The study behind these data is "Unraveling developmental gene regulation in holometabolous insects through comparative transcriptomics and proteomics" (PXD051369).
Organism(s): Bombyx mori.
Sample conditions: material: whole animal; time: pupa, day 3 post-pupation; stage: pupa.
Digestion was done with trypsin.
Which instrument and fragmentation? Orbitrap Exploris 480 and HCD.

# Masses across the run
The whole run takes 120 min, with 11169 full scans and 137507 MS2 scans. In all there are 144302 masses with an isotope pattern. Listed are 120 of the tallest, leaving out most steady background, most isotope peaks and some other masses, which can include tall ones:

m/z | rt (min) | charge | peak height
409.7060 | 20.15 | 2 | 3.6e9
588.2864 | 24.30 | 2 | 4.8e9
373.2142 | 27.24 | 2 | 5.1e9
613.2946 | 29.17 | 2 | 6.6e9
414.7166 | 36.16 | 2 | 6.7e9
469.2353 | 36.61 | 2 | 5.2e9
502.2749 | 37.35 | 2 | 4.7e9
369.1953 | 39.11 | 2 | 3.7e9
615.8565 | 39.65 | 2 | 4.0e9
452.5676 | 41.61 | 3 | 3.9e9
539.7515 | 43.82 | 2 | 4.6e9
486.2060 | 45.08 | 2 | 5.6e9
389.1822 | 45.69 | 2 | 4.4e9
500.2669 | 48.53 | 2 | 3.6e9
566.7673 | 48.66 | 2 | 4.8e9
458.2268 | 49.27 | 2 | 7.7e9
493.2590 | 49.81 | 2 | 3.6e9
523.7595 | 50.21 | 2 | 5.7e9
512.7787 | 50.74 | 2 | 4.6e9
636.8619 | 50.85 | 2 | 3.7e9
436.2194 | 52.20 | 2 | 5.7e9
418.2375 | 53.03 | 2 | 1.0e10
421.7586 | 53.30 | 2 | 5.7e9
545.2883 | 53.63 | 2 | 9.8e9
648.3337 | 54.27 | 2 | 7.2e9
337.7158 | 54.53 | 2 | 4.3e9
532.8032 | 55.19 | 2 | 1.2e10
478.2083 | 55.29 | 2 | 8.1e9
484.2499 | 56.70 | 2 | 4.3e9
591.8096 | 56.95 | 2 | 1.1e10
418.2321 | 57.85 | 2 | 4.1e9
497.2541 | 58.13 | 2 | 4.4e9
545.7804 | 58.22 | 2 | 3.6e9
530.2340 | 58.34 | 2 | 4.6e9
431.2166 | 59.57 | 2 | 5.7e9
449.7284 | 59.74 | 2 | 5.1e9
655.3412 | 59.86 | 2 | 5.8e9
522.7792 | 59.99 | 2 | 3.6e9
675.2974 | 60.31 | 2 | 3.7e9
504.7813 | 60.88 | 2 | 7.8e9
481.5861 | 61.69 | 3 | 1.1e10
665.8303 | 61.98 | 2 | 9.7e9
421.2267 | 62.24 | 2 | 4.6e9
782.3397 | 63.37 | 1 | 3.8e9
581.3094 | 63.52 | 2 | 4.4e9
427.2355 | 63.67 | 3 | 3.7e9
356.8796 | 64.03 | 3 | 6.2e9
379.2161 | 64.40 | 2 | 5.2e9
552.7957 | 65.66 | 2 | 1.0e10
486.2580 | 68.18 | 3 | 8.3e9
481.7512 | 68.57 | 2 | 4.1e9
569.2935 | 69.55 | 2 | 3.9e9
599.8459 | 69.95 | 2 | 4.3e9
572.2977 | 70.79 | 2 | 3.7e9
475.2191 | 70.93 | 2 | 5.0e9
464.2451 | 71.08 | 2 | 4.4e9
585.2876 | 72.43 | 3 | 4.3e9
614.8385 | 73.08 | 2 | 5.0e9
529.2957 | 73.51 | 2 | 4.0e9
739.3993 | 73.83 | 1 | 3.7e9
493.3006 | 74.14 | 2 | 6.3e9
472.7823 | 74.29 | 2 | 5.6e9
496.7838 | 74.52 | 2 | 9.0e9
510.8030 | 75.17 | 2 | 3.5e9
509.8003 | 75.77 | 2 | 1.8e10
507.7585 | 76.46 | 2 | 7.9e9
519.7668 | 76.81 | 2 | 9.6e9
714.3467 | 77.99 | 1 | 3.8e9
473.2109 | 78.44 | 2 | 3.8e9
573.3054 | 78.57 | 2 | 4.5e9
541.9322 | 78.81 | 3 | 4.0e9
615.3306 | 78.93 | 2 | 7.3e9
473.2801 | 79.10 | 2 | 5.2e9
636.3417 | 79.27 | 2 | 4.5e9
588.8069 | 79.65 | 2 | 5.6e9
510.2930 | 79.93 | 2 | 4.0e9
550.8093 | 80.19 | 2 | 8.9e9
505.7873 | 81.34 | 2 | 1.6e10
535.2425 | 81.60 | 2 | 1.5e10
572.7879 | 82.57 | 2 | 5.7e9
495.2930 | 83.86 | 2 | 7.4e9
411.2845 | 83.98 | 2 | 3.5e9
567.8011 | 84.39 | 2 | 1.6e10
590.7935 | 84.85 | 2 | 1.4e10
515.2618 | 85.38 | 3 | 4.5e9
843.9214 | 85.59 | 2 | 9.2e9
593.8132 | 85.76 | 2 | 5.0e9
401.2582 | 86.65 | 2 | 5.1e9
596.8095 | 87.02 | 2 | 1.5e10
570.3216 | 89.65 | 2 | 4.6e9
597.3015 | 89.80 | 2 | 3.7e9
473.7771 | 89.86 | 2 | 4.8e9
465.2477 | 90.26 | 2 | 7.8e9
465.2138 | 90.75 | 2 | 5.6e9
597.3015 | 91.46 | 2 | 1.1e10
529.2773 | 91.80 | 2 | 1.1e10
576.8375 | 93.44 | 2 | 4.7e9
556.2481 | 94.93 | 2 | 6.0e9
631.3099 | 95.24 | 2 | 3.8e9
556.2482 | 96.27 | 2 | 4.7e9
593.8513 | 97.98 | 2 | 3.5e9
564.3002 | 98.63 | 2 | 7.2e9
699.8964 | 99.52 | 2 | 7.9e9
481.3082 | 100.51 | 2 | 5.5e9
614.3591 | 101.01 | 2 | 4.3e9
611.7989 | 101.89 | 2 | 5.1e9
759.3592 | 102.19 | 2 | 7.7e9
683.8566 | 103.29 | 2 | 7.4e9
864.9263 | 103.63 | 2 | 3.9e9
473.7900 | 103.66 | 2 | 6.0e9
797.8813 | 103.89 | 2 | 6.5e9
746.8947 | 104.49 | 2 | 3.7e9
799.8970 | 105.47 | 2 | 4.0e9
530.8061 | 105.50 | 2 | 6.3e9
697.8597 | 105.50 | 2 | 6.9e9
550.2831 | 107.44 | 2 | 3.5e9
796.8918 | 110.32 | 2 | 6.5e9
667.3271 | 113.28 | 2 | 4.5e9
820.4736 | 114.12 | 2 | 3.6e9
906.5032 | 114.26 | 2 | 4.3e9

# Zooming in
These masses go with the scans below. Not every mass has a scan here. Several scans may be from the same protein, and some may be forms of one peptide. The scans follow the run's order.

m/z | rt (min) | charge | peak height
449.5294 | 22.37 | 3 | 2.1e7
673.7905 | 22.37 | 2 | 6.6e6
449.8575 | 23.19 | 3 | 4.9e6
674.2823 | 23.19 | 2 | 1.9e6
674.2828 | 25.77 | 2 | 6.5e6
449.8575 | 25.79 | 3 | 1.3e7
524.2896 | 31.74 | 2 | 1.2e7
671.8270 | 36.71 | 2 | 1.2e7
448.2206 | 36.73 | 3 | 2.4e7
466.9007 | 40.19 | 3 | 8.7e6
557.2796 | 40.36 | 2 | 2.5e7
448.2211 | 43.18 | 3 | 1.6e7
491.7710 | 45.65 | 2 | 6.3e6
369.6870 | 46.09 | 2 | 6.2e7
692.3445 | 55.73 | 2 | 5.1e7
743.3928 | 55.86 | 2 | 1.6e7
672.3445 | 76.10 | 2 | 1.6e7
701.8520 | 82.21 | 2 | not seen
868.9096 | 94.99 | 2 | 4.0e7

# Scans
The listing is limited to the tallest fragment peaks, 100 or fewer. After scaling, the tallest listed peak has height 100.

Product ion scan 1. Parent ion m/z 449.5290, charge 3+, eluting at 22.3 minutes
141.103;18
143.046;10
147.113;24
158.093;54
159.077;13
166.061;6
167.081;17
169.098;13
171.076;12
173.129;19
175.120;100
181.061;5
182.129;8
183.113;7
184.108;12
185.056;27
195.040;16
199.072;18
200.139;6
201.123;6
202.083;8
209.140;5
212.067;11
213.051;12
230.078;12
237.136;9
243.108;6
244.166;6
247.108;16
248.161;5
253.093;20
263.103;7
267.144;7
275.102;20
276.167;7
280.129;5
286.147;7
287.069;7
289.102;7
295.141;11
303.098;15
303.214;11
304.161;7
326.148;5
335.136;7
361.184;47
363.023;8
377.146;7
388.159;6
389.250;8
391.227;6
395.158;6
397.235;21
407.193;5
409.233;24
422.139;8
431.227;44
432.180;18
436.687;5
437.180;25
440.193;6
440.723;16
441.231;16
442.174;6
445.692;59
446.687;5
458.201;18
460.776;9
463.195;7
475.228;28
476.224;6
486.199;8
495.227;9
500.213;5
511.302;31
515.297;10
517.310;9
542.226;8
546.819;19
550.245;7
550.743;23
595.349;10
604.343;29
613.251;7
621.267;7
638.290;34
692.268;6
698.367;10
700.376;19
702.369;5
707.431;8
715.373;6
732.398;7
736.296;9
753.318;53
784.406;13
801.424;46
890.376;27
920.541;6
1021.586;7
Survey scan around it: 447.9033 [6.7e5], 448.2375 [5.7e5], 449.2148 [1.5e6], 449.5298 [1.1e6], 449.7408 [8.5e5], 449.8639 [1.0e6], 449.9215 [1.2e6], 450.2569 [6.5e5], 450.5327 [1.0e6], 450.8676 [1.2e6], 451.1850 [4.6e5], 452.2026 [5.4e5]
Assignment: DNQVHDYNGER, 99%
Source protein: Protein disulfide-isomerase (PDI, Q9GPH2)
Fragment annotation: 175.12: y1 | 304.16: y2 | 361.18: y3 | 475.23: y4 | 638.29: y5 | 753.32: y6 | 890.38: y7 | 445.69: y7^2 | 495.23: y8^2 | 230.08: b2 | 158.09: y1-NH3 | 458.20: y4-NH3 | 621.27: y5-NH3 | 736.30: y6-NH3 | 437.18: y7-NH3^2 | 550.25: y9-H2O^2 | 550.74: y9-NH3^2 | 212.07: b2-H2O | 213.05: b2-NH3 | 692.27: b6-NH3 | 202.08: a2 | 335.14: int YNG

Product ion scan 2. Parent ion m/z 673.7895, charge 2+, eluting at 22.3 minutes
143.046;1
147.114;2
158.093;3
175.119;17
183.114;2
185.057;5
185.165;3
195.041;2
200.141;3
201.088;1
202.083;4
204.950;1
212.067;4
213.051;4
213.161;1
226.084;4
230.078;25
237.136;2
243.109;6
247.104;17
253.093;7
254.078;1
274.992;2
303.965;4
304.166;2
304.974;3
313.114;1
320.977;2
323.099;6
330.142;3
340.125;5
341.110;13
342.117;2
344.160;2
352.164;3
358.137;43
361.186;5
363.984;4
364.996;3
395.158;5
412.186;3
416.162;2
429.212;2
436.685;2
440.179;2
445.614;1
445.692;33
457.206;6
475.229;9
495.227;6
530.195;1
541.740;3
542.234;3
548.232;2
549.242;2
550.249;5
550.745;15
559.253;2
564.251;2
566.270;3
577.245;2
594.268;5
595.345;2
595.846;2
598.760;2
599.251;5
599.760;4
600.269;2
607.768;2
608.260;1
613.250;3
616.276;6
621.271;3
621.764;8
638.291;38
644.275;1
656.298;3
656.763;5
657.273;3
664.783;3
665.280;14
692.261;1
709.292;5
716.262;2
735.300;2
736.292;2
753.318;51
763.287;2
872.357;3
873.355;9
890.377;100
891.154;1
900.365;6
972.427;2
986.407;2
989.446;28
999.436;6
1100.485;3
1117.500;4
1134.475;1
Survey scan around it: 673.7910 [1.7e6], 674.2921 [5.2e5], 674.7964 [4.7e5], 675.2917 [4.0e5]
The same neutral mass as scan 1, in a different charge state and at about the same time. The peaks in common include scan 1's y2, y3, y4, y5, y6, y7, y7^2 and y8^2.
Assignment: DNQVHDYNGER, 99%
Source protein: Protein disulfide-isomerase (PDI, Q9GPH2)
Fragment annotation: 175.12: y1 | 304.17: y2 | 361.19: y3 | 475.23: y4 | 638.29: y5 | 753.32: y6 | 890.38: y7 | 445.69: y7^2 | 989.45: y8 | 495.23: y8^2 | 1117.50: y9 | 559.25: y9^2 | 616.28: y10^2 | 230.08: b2 | 358.14: b3 | 457.21: b4 | 594.27: b5 | 709.29: b6 | 872.36: b7 | 436.69: b7^2 | 986.41: b8 | 158.09: y1-NH3 | 344.16: y3-NH3 | 621.27: y5-NH3 | 735.30: y6-H2O | 736.29: y6-NH3 | 873.36: y7-NH3 | 972.43: y8-NH3 | 1100.49: y9-NH3 | 550.25: y9-H2O^2 | 550.75: y9-NH3^2 | 607.77: y10-NH3^2 | 212.07: b2-H2O | 213.05: b2-NH3 | 340.13: b3-H2O | 341.11: b3-NH3 | 440.18: b4-NH3 | 577.25: b5-NH3 | 692.26: b6-NH3 | 202.08: a2 | 330.14: a3 | 429.21: a4 | 566.27: a5 | 664.78: precursor-H2O^2 | 665.28: precursor-NH3^2 | 237.14: int VH | 243.11: int NQ | 253.09: int HD | 352.16: int VHD

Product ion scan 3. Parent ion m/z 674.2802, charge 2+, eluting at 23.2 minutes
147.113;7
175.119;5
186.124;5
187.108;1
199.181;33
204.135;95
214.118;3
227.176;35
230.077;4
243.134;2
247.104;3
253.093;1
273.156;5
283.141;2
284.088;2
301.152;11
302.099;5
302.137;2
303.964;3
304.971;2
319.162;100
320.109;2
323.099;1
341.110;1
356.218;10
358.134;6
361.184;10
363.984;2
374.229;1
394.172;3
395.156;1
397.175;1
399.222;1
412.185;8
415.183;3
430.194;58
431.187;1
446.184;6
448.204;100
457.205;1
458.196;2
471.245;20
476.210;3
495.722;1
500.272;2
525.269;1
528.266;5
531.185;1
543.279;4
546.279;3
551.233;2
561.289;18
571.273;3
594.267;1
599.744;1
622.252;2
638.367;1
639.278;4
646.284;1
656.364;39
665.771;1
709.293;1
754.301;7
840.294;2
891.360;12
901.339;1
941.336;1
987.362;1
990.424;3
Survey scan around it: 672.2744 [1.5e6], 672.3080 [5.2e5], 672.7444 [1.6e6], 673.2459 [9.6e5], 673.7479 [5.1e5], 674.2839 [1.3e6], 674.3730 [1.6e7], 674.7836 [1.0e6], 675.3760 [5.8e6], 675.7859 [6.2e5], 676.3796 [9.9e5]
Against scan 1, the neutral mass is about 0.98 Da heavier. Shared peaks include that scan's b2, y1 and y3. Shifted by that mass, divided by the ion's charge: scan 1's y4 to 476.21, y5 to 639.28, y6 to 754.30, y7 to 891.36, y7^2 to 446.18.
Assignment: DNQVHDYN(deam)GER, 90%
Source protein: Protein disulfide-isomerase (PDI, Q9GPH2)
Fragment annotation: 175.12: y1 | 361.18: y3 | 476.21: y4 | 639.28: y5 | 754.30: y6 | 891.36: y7 | 446.18: y7^2 | 990.42: y8 | 495.72: y8^2 | 230.08: b2 | 358.13: b3 | 457.21: b4 | 594.27: b5 | 709.29: b6 | 458.20: y4-H2O | 622.25: y5-NH3 | 551.23: y9-NH3^2 | 341.11: b3-NH3 | 665.77: precursor-NH3^2

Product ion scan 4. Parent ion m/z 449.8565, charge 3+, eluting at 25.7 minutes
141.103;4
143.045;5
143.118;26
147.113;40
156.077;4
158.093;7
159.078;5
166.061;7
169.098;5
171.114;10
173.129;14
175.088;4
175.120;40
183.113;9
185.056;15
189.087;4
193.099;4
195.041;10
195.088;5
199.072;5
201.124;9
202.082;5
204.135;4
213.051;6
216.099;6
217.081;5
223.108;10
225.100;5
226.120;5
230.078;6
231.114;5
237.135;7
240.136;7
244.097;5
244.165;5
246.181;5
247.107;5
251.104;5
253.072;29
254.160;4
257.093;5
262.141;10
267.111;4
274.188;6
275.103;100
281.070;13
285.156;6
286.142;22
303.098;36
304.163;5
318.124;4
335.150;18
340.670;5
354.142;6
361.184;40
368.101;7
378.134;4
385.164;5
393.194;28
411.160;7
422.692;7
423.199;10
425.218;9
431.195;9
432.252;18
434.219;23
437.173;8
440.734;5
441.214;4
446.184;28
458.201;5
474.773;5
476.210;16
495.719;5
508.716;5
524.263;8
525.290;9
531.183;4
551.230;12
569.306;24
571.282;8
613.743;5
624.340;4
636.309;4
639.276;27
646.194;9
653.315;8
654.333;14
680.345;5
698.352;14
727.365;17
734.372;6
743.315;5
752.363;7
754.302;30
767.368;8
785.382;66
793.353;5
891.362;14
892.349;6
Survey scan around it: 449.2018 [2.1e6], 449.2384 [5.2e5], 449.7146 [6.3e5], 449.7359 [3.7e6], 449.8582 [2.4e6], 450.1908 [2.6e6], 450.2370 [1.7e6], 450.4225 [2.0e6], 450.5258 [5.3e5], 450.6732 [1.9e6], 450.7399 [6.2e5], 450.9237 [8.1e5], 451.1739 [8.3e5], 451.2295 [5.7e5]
The same neutral mass as scan 3, at another charge, but 3 min later. The peaks in common include scan 3's y1, y3, y4, y5, y6, y7, y7^2 and y8^2.
Assignment: DNQVHDYN(deam)GER, 99%
Source protein: Protein disulfide-isomerase (PDI, Q9GPH2)
Fragment annotation: 175.12: y1 | 304.16: y2 | 361.18: y3 | 476.21: y4 | 639.28: y5 | 754.30: y6 | 891.36: y7 | 446.18: y7^2 | 495.72: y8^2 | 230.08: b2 | 158.09: y1-NH3 | 458.20: y4-H2O | 551.23: y9-NH3^2 | 213.05: b2-NH3 | 202.08: a2 | 531.18: int HDYN(deam)

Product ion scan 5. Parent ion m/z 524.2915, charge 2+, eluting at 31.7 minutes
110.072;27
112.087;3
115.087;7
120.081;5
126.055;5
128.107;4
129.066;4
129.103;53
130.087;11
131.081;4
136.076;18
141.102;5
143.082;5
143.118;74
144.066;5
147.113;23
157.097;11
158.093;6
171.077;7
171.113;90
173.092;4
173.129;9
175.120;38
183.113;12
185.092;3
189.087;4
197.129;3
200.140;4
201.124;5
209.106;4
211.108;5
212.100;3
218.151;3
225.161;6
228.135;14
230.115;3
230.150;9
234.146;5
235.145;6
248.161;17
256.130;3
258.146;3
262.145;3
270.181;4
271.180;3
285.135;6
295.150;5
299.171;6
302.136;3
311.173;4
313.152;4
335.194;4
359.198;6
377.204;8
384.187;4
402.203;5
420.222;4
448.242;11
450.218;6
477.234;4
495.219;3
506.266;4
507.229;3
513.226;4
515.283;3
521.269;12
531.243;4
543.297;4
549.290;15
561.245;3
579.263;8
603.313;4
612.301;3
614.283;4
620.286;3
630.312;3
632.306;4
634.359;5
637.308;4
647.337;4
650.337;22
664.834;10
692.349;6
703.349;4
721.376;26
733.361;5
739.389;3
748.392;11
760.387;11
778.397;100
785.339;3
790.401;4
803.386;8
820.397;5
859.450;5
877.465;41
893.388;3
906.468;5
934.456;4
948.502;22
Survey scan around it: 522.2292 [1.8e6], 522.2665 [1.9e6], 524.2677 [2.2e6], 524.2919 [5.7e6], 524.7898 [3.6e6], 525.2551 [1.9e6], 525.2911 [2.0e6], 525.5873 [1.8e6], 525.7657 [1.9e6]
Assignment: VAVGATTAETK, 90%
Source protein: LRRNT domain-containing protein (101745303, A0A8R1WKU5)
Fragment annotation: 147.11: y1 | 248.16: y2 | 377.20: y3 | 448.24: y4 | 549.29: y5 | 650.34: y6 | 721.38: y7 | 778.40: y8 | 877.47: y9 | 948.50: y10 | 171.11: b2 | 270.18: b3 | 129.10: y1-H2O | 130.09: y1-NH3 | 230.15: y2-H2O | 359.20: y3-H2O | 760.39: y8-H2O | 859.45: y9-H2O | 143.12: a2 | 515.28: precursor-H2O^2 | 129.07: int GA | 157.10: int VG | 173.09: int AT | 228.14: int AVG | 230.12: int GAT | 299.17: int AVGA | 302.14: int TAE

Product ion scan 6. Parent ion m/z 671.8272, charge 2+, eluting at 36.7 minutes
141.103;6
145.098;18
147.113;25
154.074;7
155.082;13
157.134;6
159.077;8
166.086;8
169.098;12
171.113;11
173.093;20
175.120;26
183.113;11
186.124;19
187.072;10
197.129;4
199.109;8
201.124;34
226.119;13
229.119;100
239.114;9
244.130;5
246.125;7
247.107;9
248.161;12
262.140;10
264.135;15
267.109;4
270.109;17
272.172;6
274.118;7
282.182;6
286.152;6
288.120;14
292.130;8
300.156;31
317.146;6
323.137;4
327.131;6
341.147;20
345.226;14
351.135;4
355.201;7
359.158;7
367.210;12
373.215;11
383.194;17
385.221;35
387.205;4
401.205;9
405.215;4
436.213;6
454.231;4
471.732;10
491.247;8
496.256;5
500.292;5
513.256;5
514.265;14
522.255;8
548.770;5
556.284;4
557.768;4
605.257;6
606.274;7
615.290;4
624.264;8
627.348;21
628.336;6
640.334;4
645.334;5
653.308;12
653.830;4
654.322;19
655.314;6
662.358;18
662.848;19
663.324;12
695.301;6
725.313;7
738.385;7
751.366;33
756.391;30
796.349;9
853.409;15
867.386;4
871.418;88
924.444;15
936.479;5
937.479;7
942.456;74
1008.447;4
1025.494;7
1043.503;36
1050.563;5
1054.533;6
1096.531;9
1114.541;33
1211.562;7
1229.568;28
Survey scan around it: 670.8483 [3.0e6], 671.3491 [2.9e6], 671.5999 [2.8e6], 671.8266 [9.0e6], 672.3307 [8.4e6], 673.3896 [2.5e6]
Assignment: IDATAN(deam)ELEHTK, 99%
Source protein: Protein disulfide-isomerase (PDI, Q9GPH2)
Fragment annotation: 147.11: y1 | 248.16: y2 | 385.22: y3 | 514.27: y4 | 627.35: y5 | 756.39: y6 | 871.42: y7 | 436.21: y7^2 | 942.46: y8 | 471.73: y8^2 | 1043.50: y9 | 522.26: y9^2 | 1114.54: y10 | 1229.57: y11 | 615.29: y11^2 | 229.12: b2 | 300.16: b3 | 401.21: b4 | 367.21: y3-H2O | 496.26: y4-H2O | 738.39: y6-H2O | 853.41: y7-H2O | 924.44: y8-H2O | 1025.49: y9-H2O | 513.26: y9-H2O^2 | 1096.53: y10-H2O | 548.77: y10-H2O^2 | 1211.56: y11-H2O | 383.19: b4-H2O | 454.23: b5-H2O | 201.12: a2 | 145.10: int AT-CO | 155.08: int AT-H2O | 159.08: int DA-CO | 173.09: int AT | 187.07: int DA | 226.12: int ATA-H2O | 239.11: int HT | 244.13: int ATA | 267.11: int EH | 270.11: int DAT-H2O | 288.12: int DAT | 359.16: int DATA

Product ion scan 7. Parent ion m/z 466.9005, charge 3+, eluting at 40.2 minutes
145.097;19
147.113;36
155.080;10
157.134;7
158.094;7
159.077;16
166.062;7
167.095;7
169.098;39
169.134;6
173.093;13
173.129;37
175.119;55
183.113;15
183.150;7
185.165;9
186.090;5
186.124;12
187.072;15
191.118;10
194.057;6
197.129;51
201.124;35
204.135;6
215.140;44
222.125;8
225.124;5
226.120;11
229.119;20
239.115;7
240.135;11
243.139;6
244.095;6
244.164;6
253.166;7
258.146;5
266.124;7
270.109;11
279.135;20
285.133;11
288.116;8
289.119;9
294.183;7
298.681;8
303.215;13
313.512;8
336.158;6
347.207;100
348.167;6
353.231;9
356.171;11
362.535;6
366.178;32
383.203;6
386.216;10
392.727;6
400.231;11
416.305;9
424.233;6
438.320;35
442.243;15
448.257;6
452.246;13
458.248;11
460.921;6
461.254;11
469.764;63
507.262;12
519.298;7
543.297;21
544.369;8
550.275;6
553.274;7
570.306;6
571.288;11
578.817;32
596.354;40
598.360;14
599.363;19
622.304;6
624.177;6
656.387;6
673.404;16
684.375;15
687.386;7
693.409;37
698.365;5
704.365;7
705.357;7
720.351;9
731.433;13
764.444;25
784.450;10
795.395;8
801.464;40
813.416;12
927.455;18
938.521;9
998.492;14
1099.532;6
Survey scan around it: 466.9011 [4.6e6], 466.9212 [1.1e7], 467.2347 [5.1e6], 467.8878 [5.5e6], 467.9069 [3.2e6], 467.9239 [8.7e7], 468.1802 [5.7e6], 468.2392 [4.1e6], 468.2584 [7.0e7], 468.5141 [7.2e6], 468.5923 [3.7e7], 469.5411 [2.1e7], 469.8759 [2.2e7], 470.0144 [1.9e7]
Assignment: IDATANELEH(cam)TK, 30% / IDATANELEHTK(cam), 10%
Localization is not certain.
Source protein: Protein disulfide-isomerase (PDI, Q9GPH2), if the peptide is right
Fragment annotation, taking the likeliest candidate: 147.11: y1 | 442.24: y3 | 571.29: y4 | 684.38: y5 | 813.42: y6 | 927.46: y7 | 998.49: y8 | 1099.53: y9 | 550.28: y9^2 | 229.12: b2 | 424.23: y3-H2O | 553.27: y4-H2O | 795.40: y6-H2O | 201.12: a2

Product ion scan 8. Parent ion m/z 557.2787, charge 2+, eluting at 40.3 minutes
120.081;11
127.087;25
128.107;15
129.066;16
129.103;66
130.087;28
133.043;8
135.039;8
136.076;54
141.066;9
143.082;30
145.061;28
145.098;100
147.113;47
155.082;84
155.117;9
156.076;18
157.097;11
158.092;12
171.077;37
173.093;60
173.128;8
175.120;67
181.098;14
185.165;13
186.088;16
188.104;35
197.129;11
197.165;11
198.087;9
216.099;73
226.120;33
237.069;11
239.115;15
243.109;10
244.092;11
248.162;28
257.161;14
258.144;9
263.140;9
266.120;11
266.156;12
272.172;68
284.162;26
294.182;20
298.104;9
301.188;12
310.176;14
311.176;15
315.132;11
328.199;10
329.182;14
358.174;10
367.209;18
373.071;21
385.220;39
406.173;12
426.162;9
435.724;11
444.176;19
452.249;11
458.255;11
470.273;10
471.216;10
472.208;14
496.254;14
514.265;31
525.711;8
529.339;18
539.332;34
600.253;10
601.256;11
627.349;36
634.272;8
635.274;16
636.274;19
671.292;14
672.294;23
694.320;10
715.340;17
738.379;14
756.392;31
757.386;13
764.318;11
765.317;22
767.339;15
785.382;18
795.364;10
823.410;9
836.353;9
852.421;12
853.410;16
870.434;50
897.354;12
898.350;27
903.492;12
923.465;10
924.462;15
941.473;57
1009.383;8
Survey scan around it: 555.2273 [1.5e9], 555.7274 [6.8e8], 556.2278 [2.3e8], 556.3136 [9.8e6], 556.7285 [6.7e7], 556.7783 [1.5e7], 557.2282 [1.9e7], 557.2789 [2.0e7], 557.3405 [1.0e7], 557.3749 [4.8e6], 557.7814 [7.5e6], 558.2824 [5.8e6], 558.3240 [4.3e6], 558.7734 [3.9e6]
Against scan 6, the neutral mass is about 229.10 Da lighter. Shared peaks include that scan's y1, y2, y3, y4, y5 and y6.
Assignment: ATANELEHTK, 99%
Source protein: Protein disulfide-isomerase (PDI, Q9GPH2)
Fragment annotation: 147.11: y1 | 248.16: y2 | 385.22: y3 | 514.27: y4 | 627.35: y5 | 756.39: y6 | 870.43: y7 | 435.72: y7^2 | 941.47: y8 | 173.09: b2 | 358.17: b4 | 129.10: y1-H2O | 130.09: y1-NH3 | 367.21: y3-H2O | 496.25: y4-H2O | 738.38: y6-H2O | 852.42: y7-H2O | 853.41: y7-NH3 | 923.47: y8-H2O | 155.08: b2-H2O | 226.12: b3-H2O | 145.10: a2 | 315.13: int ANE

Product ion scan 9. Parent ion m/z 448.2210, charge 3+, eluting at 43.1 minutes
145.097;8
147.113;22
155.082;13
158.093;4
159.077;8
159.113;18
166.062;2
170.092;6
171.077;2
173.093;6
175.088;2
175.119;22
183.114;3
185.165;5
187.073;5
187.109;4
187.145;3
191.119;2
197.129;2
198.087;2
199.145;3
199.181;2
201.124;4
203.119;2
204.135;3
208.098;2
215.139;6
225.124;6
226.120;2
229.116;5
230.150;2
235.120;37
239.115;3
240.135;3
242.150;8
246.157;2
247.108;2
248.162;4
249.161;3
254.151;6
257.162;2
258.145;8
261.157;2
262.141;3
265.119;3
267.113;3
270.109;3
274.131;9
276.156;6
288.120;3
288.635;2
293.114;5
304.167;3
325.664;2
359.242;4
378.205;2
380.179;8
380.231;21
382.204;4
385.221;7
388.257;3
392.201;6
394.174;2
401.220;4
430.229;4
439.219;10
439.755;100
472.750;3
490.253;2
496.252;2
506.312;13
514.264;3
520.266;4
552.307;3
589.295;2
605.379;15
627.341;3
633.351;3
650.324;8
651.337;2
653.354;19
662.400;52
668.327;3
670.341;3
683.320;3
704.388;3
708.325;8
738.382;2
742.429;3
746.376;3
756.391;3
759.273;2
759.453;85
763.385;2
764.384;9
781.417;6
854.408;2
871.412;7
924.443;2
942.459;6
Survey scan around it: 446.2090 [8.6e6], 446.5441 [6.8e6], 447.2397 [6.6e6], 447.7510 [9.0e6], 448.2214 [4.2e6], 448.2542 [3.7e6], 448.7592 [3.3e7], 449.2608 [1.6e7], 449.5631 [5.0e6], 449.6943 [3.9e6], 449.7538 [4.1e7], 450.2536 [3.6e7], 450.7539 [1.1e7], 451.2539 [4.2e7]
Same neutral mass as scan 6, in a different charge state, but 6 min later. Shared peaks include scan 6's b2, y1, y2, y3, y4, y6, y7 and y8.
Assignment: IDATAN(deam)ELEHTK, 90%
Source protein: Protein disulfide-isomerase (PDI, Q9GPH2)
Fragment annotation: 147.11: y1 | 248.16: y2 | 385.22: y3 | 514.26: y4 | 756.39: y6 | 871.41: y7 | 942.46: y8 | 229.12: b2 | 230.15: y2-H2O | 496.25: y4-H2O | 738.38: y6-H2O | 924.44: y8-H2O | 201.12: a2

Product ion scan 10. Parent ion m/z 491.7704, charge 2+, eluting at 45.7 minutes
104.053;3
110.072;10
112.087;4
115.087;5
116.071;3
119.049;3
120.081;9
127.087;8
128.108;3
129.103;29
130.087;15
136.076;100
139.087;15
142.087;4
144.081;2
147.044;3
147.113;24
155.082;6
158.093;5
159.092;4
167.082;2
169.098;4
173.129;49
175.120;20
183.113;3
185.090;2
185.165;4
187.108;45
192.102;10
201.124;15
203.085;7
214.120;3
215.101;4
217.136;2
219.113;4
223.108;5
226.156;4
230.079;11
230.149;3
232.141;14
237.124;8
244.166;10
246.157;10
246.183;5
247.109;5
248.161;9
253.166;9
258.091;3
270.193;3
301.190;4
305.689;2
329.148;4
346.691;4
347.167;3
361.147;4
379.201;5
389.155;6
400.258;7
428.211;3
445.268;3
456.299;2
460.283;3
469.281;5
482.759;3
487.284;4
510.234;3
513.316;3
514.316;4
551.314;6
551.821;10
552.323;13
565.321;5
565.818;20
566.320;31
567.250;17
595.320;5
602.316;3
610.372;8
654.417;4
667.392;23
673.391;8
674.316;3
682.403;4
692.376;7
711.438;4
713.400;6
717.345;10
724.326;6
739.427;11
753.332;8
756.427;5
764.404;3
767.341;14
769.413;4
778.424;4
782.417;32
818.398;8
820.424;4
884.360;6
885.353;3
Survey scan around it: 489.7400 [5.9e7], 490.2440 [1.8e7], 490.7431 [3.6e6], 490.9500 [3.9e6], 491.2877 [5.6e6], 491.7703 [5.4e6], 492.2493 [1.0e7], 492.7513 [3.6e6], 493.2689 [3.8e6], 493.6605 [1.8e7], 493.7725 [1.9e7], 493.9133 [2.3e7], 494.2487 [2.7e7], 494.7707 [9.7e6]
Assignment: TVDGPGPLAR, 99%
Source protein: furin (A0A8R2ATL2)
Fragment annotation: 175.12: y1 | 246.16: y2 | 456.30: y4 | 513.32: y5 | 610.37: y6 | 305.69: y6^2 | 667.39: y7 | 782.42: y8 | 201.12: b2 | 158.09: y1-NH3 | 764.40: y8-H2O | 183.11: b2-H2O | 173.13: a2 | 112.09: imm. R-NH3
Another precursor seems to contribute: LRPFPAGPK [z=2] - 147.11: y1 | 244.17: y2 | 270.19: b2 | 301.19: y3 | 469.28: y5 | 514.32: b4 | 682.40: b6 | 713.40: y7 | 739.43: b7

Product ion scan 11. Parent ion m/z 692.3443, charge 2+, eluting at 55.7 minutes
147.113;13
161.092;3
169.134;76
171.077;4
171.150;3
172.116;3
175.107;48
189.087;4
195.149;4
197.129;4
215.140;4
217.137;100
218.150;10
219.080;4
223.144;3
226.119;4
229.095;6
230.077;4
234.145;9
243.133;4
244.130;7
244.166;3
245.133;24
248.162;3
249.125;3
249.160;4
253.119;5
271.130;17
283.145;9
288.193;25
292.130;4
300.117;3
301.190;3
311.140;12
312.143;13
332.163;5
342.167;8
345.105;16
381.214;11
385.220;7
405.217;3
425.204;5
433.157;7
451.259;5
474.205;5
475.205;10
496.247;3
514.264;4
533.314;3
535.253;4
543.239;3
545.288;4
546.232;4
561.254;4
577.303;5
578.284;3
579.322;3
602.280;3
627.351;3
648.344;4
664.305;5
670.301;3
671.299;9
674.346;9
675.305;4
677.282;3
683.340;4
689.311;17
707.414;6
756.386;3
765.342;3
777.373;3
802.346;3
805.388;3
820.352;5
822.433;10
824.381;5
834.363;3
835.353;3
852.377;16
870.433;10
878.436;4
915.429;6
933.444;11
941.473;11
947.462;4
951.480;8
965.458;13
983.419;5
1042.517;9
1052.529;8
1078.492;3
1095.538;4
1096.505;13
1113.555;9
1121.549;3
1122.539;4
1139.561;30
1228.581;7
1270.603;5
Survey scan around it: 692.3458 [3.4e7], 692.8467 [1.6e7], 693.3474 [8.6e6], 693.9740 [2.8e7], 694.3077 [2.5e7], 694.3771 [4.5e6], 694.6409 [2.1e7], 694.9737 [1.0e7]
Assignment: (ac)-IDATANELEHTK, 35%
Source protein: Protein disulfide-isomerase (PDI, Q9GPH2), if the peptide is right
Fragment annotation: 147.11: y1 | 248.16: y2 | 385.22: y3 | 514.26: y4 | 627.35: y5 | 756.39: y6 | 941.47: y8 | 1042.52: y9 | 1113.56: y10 | 1228.58: y11 | 271.13: b2 | 342.17: b3 | 870.43: b8 | 1095.54: y10-H2O | 253.12: b2-H2O | 425.20: b4-H2O | 496.25: b5-H2O | 243.13: a2 | 683.34: precursor-H2O^2

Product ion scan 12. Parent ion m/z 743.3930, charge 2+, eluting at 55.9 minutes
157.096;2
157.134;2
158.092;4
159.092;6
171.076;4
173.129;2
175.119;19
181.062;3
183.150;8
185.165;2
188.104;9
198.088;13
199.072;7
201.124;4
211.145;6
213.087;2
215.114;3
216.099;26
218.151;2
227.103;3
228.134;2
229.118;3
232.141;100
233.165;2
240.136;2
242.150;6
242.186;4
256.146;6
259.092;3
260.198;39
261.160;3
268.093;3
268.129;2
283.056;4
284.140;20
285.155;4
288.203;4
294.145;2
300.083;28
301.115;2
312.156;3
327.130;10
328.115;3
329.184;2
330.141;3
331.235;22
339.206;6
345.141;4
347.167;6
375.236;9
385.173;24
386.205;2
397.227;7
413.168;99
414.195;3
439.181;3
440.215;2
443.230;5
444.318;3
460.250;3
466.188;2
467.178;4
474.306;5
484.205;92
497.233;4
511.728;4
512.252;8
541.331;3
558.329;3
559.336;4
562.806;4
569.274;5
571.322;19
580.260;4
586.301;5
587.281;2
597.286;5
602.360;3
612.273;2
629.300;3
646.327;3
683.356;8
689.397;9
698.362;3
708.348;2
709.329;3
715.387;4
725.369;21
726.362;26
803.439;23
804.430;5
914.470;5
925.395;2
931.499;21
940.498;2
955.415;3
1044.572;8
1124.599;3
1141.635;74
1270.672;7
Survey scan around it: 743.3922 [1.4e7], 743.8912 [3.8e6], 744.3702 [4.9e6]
Assignment: NTEPLQNSQVSLR, 90%
Source protein: LRRNT domain-containing protein (101745303, A0A8R1WKU5)
Fragment annotation: 175.12: y1 | 288.20: y2 | 375.24: y3 | 474.31: y4 | 602.36: y5 | 689.40: y6 | 803.44: y7 | 931.50: y8 | 1141.64: y10 | 571.32: y10^2 | 1270.67: y11 | 216.10: b2 | 345.14: b3 | 158.09: y1-NH3 | 914.47: y8-NH3 | 1124.60: y10-NH3 | 562.81: y10-NH3^2 | 198.09: b2-H2O | 199.07: b2-NH3 | 327.13: b3-H2O | 328.12: b3-NH3 | 188.10: a2 | 330.14: int QNS | 339.21: int PLQ

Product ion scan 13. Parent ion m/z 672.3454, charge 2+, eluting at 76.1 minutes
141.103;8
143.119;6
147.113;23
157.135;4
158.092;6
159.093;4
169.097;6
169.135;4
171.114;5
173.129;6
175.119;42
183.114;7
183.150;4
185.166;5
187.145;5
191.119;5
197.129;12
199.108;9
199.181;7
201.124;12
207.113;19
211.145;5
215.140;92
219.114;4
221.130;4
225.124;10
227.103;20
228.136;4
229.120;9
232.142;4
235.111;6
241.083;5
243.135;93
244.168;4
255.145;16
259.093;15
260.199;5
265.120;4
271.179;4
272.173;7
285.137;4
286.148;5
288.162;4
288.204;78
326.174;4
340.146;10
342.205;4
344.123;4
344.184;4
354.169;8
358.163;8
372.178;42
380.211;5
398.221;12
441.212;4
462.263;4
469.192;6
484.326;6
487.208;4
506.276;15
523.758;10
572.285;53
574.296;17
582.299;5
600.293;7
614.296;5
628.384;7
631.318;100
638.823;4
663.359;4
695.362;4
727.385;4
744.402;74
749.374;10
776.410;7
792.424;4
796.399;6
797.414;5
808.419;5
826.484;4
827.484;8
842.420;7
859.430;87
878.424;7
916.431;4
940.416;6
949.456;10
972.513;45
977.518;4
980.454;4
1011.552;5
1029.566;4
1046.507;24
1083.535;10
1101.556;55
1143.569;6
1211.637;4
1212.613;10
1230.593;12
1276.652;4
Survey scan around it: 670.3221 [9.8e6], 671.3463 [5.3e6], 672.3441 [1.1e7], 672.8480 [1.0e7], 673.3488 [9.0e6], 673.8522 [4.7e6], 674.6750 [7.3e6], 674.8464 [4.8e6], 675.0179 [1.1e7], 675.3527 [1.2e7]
Assignment: LEELDLGGNDIR, 99%
Source protein: LRRNT domain-containing protein (101745303, A0A8R1WKU5)
Fragment annotation: 175.12: y1 | 288.20: y2 | 574.30: y5 | 631.32: y6 | 744.40: y7 | 859.43: y8 | 972.51: y9 | 1101.56: y10 | 1230.59: y11 | 243.14: b2 | 372.18: b3 | 600.29: b5 | 158.09: y1-NH3 | 271.18: y2-NH3 | 614.30: y6-NH3 | 225.12: b2-H2O | 354.17: b3-H2O | 695.36: b6-H2O | 215.14: a2 | 344.18: a3 | 143.12: int LG-CO | 171.11: int LG | 201.12: int LD-CO | 228.14: int LGG | 229.12: int LD | 241.08: int EE-H2O | 259.09: int EE | 342.21: int LDL | 344.12: int GGND | 358.16: int ELD | 487.21: int EELD

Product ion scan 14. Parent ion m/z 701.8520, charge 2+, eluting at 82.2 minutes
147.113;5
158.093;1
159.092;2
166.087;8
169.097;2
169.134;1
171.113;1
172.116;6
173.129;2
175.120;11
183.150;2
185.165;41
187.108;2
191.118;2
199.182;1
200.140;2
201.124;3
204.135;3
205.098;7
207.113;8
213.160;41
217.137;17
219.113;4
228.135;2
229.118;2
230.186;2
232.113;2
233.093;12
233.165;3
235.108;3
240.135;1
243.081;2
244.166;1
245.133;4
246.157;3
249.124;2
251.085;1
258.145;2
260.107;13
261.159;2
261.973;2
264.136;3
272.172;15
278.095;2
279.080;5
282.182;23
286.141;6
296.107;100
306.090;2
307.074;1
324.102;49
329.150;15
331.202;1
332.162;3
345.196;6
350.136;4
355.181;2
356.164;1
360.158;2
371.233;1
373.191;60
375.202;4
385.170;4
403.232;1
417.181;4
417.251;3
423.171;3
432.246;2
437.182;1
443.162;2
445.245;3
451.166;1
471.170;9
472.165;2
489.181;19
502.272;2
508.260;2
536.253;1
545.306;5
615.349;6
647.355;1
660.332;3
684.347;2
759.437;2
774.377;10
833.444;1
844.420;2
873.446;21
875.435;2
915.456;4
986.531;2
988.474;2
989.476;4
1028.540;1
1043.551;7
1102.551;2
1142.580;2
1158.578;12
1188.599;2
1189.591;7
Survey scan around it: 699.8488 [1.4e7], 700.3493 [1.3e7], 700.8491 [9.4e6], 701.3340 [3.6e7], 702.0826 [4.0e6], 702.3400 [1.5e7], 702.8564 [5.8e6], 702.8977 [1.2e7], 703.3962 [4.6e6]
Assignment: MLDGIVNDAVEAR, 99%
Source protein: furin (A0A8R2ATL2)
Fragment annotation: 175.12: y1 | 246.16: y2 | 375.20: y3 | 545.31: y5 | 660.33: y6 | 774.38: y7 | 873.45: y8 | 986.53: y9 | 1043.55: y10 | 1158.58: y11 | 245.13: b2 | 360.16: b3 | 417.18: b4 | 158.09: y1-NH3 | 217.14: a2 | 332.16: a3

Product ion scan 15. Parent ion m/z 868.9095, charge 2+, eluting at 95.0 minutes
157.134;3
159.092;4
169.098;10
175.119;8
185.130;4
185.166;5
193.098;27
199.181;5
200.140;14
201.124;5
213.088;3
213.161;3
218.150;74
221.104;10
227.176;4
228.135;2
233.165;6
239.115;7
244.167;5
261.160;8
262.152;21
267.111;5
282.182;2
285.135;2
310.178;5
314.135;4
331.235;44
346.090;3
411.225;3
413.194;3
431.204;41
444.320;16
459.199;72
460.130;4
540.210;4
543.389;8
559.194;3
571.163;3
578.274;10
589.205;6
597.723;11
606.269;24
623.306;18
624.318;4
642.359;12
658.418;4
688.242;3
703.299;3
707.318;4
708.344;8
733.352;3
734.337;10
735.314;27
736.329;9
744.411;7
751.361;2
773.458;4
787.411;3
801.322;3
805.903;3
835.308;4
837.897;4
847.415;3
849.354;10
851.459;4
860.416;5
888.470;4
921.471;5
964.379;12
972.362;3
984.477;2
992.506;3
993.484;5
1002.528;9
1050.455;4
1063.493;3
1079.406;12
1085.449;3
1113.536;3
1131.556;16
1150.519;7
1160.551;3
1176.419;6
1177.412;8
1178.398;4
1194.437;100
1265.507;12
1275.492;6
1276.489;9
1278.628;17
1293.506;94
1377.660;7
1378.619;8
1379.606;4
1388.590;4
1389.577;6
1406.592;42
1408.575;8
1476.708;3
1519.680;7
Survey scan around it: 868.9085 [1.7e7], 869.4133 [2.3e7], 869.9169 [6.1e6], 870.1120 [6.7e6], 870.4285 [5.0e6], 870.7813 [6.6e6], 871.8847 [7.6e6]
Assignment: LGEHFENDDDVIIAK + a sodium ion in place of a proton (+21.982 Da) (site open), 90%
Source protein: Protein disulfide-isomerase (PDI, Q9GPH2)
Fragment annotation: 218.15: y2 | 331.24: y3 | 444.32: y4 | 543.39: y5 | 658.42: y6 | 888.47: y8 | 1002.53: y9 | 1131.56: y10 | 1278.63: y11 | 708.34: y12^2 | 459.20: b4 | 606.27: b5 | 735.31: b6 | 849.35: b7 | 964.38: b8 | 1079.41: b9 | 540.21: b9^2 | 1194.44: b10 | 597.72: b10^2 | 1293.51: b11 | 1406.59: b12 | 1519.68: b13 | 200.14: y2-H2O | 201.12: y2-NH3 | 1113.54: y10-H2O | 1176.42: b10-H2O | 1177.41: b10-NH3 | 589.21: b10-NH3^2 | 1275.49: b11-H2O | 1276.49: b11-NH3 | 1388.59: b12-H2O | 1389.58: b12-NH3 | 431.20: a4 | 578.27: a5 | 707.32: a6 | 1265.51: a11 | 157.13: int IA-CO | 185.13: int IA | 185.17: int VI-CO | 199.18: int II-CO | 213.16: int VI | 227.18: int II | 285.14: int HF | 346.09: int DDD | 460.13: int NDDD

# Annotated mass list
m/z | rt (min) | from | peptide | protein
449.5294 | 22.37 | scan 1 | DNQVHDYNGER | PDI
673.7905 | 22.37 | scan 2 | DNQVHDYNGER | PDI
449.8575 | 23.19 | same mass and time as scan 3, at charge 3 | DNQVHDYN(deam)GER | PDI
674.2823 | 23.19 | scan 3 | DNQVHDYN(deam)GER | PDI
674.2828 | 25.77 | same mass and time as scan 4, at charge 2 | DNQVHDYN(deam)GER | PDI
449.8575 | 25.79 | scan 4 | DNQVHDYN(deam)GER | PDI
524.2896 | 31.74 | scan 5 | VAVGATTAETK | LRRNT domain-containing protein (A0A8R1WKU5)
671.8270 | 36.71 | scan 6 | IDATAN(deam)ELEHTK | PDI
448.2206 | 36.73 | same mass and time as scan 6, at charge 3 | IDATAN(deam)ELEHTK | PDI
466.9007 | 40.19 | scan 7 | IDATANELEH(cam)TK (only a guess) | PDI, if the peptide is right
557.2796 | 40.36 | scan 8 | ATANELEHTK | PDI
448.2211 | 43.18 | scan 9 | IDATAN(deam)ELEHTK | PDI
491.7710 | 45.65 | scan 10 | TVDGPGPLAR | furin (A0A8R2ATL2)
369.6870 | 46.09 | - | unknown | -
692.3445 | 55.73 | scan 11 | (ac)-IDATANELEHTK (only a guess) | PDI, if the peptide is right
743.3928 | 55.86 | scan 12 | NTEPLQNSQVSLR | LRRNT domain-containing protein (A0A8R1WKU5)
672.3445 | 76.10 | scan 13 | LEELDLGGNDIR | LRRNT domain-containing protein (A0A8R1WKU5)
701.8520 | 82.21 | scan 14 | MLDGIVNDAVEAR | furin (A0A8R2ATL2)
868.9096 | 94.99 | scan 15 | LGEHFENDDDVIIAK plus a sodium ion in place of a proton (+21.982 Da), site not determined | PDI

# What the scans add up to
- Scans 1, 2, 3, 4, 6, 8, 9 and 15: 4 peptides of Protein disulfide-isomerase (PDI, Q9GPH2). These scans cover residues 408-434 and 447-457 of its 494 residues. Scans 7 and 11 may belong here too.
- Scans 5, 12 and 13: 3 peptides of LRRNT domain-containing protein (101745303, A0A8R1WKU5). These scans cover residues 201-212, 320-332 and 361-371 of its 438 residues.
- Scans 10 and 14: 2 peptides of furin (A0A8R2ATL2). These scans cover residues 250-262 and 286-295 of its 1303 residues.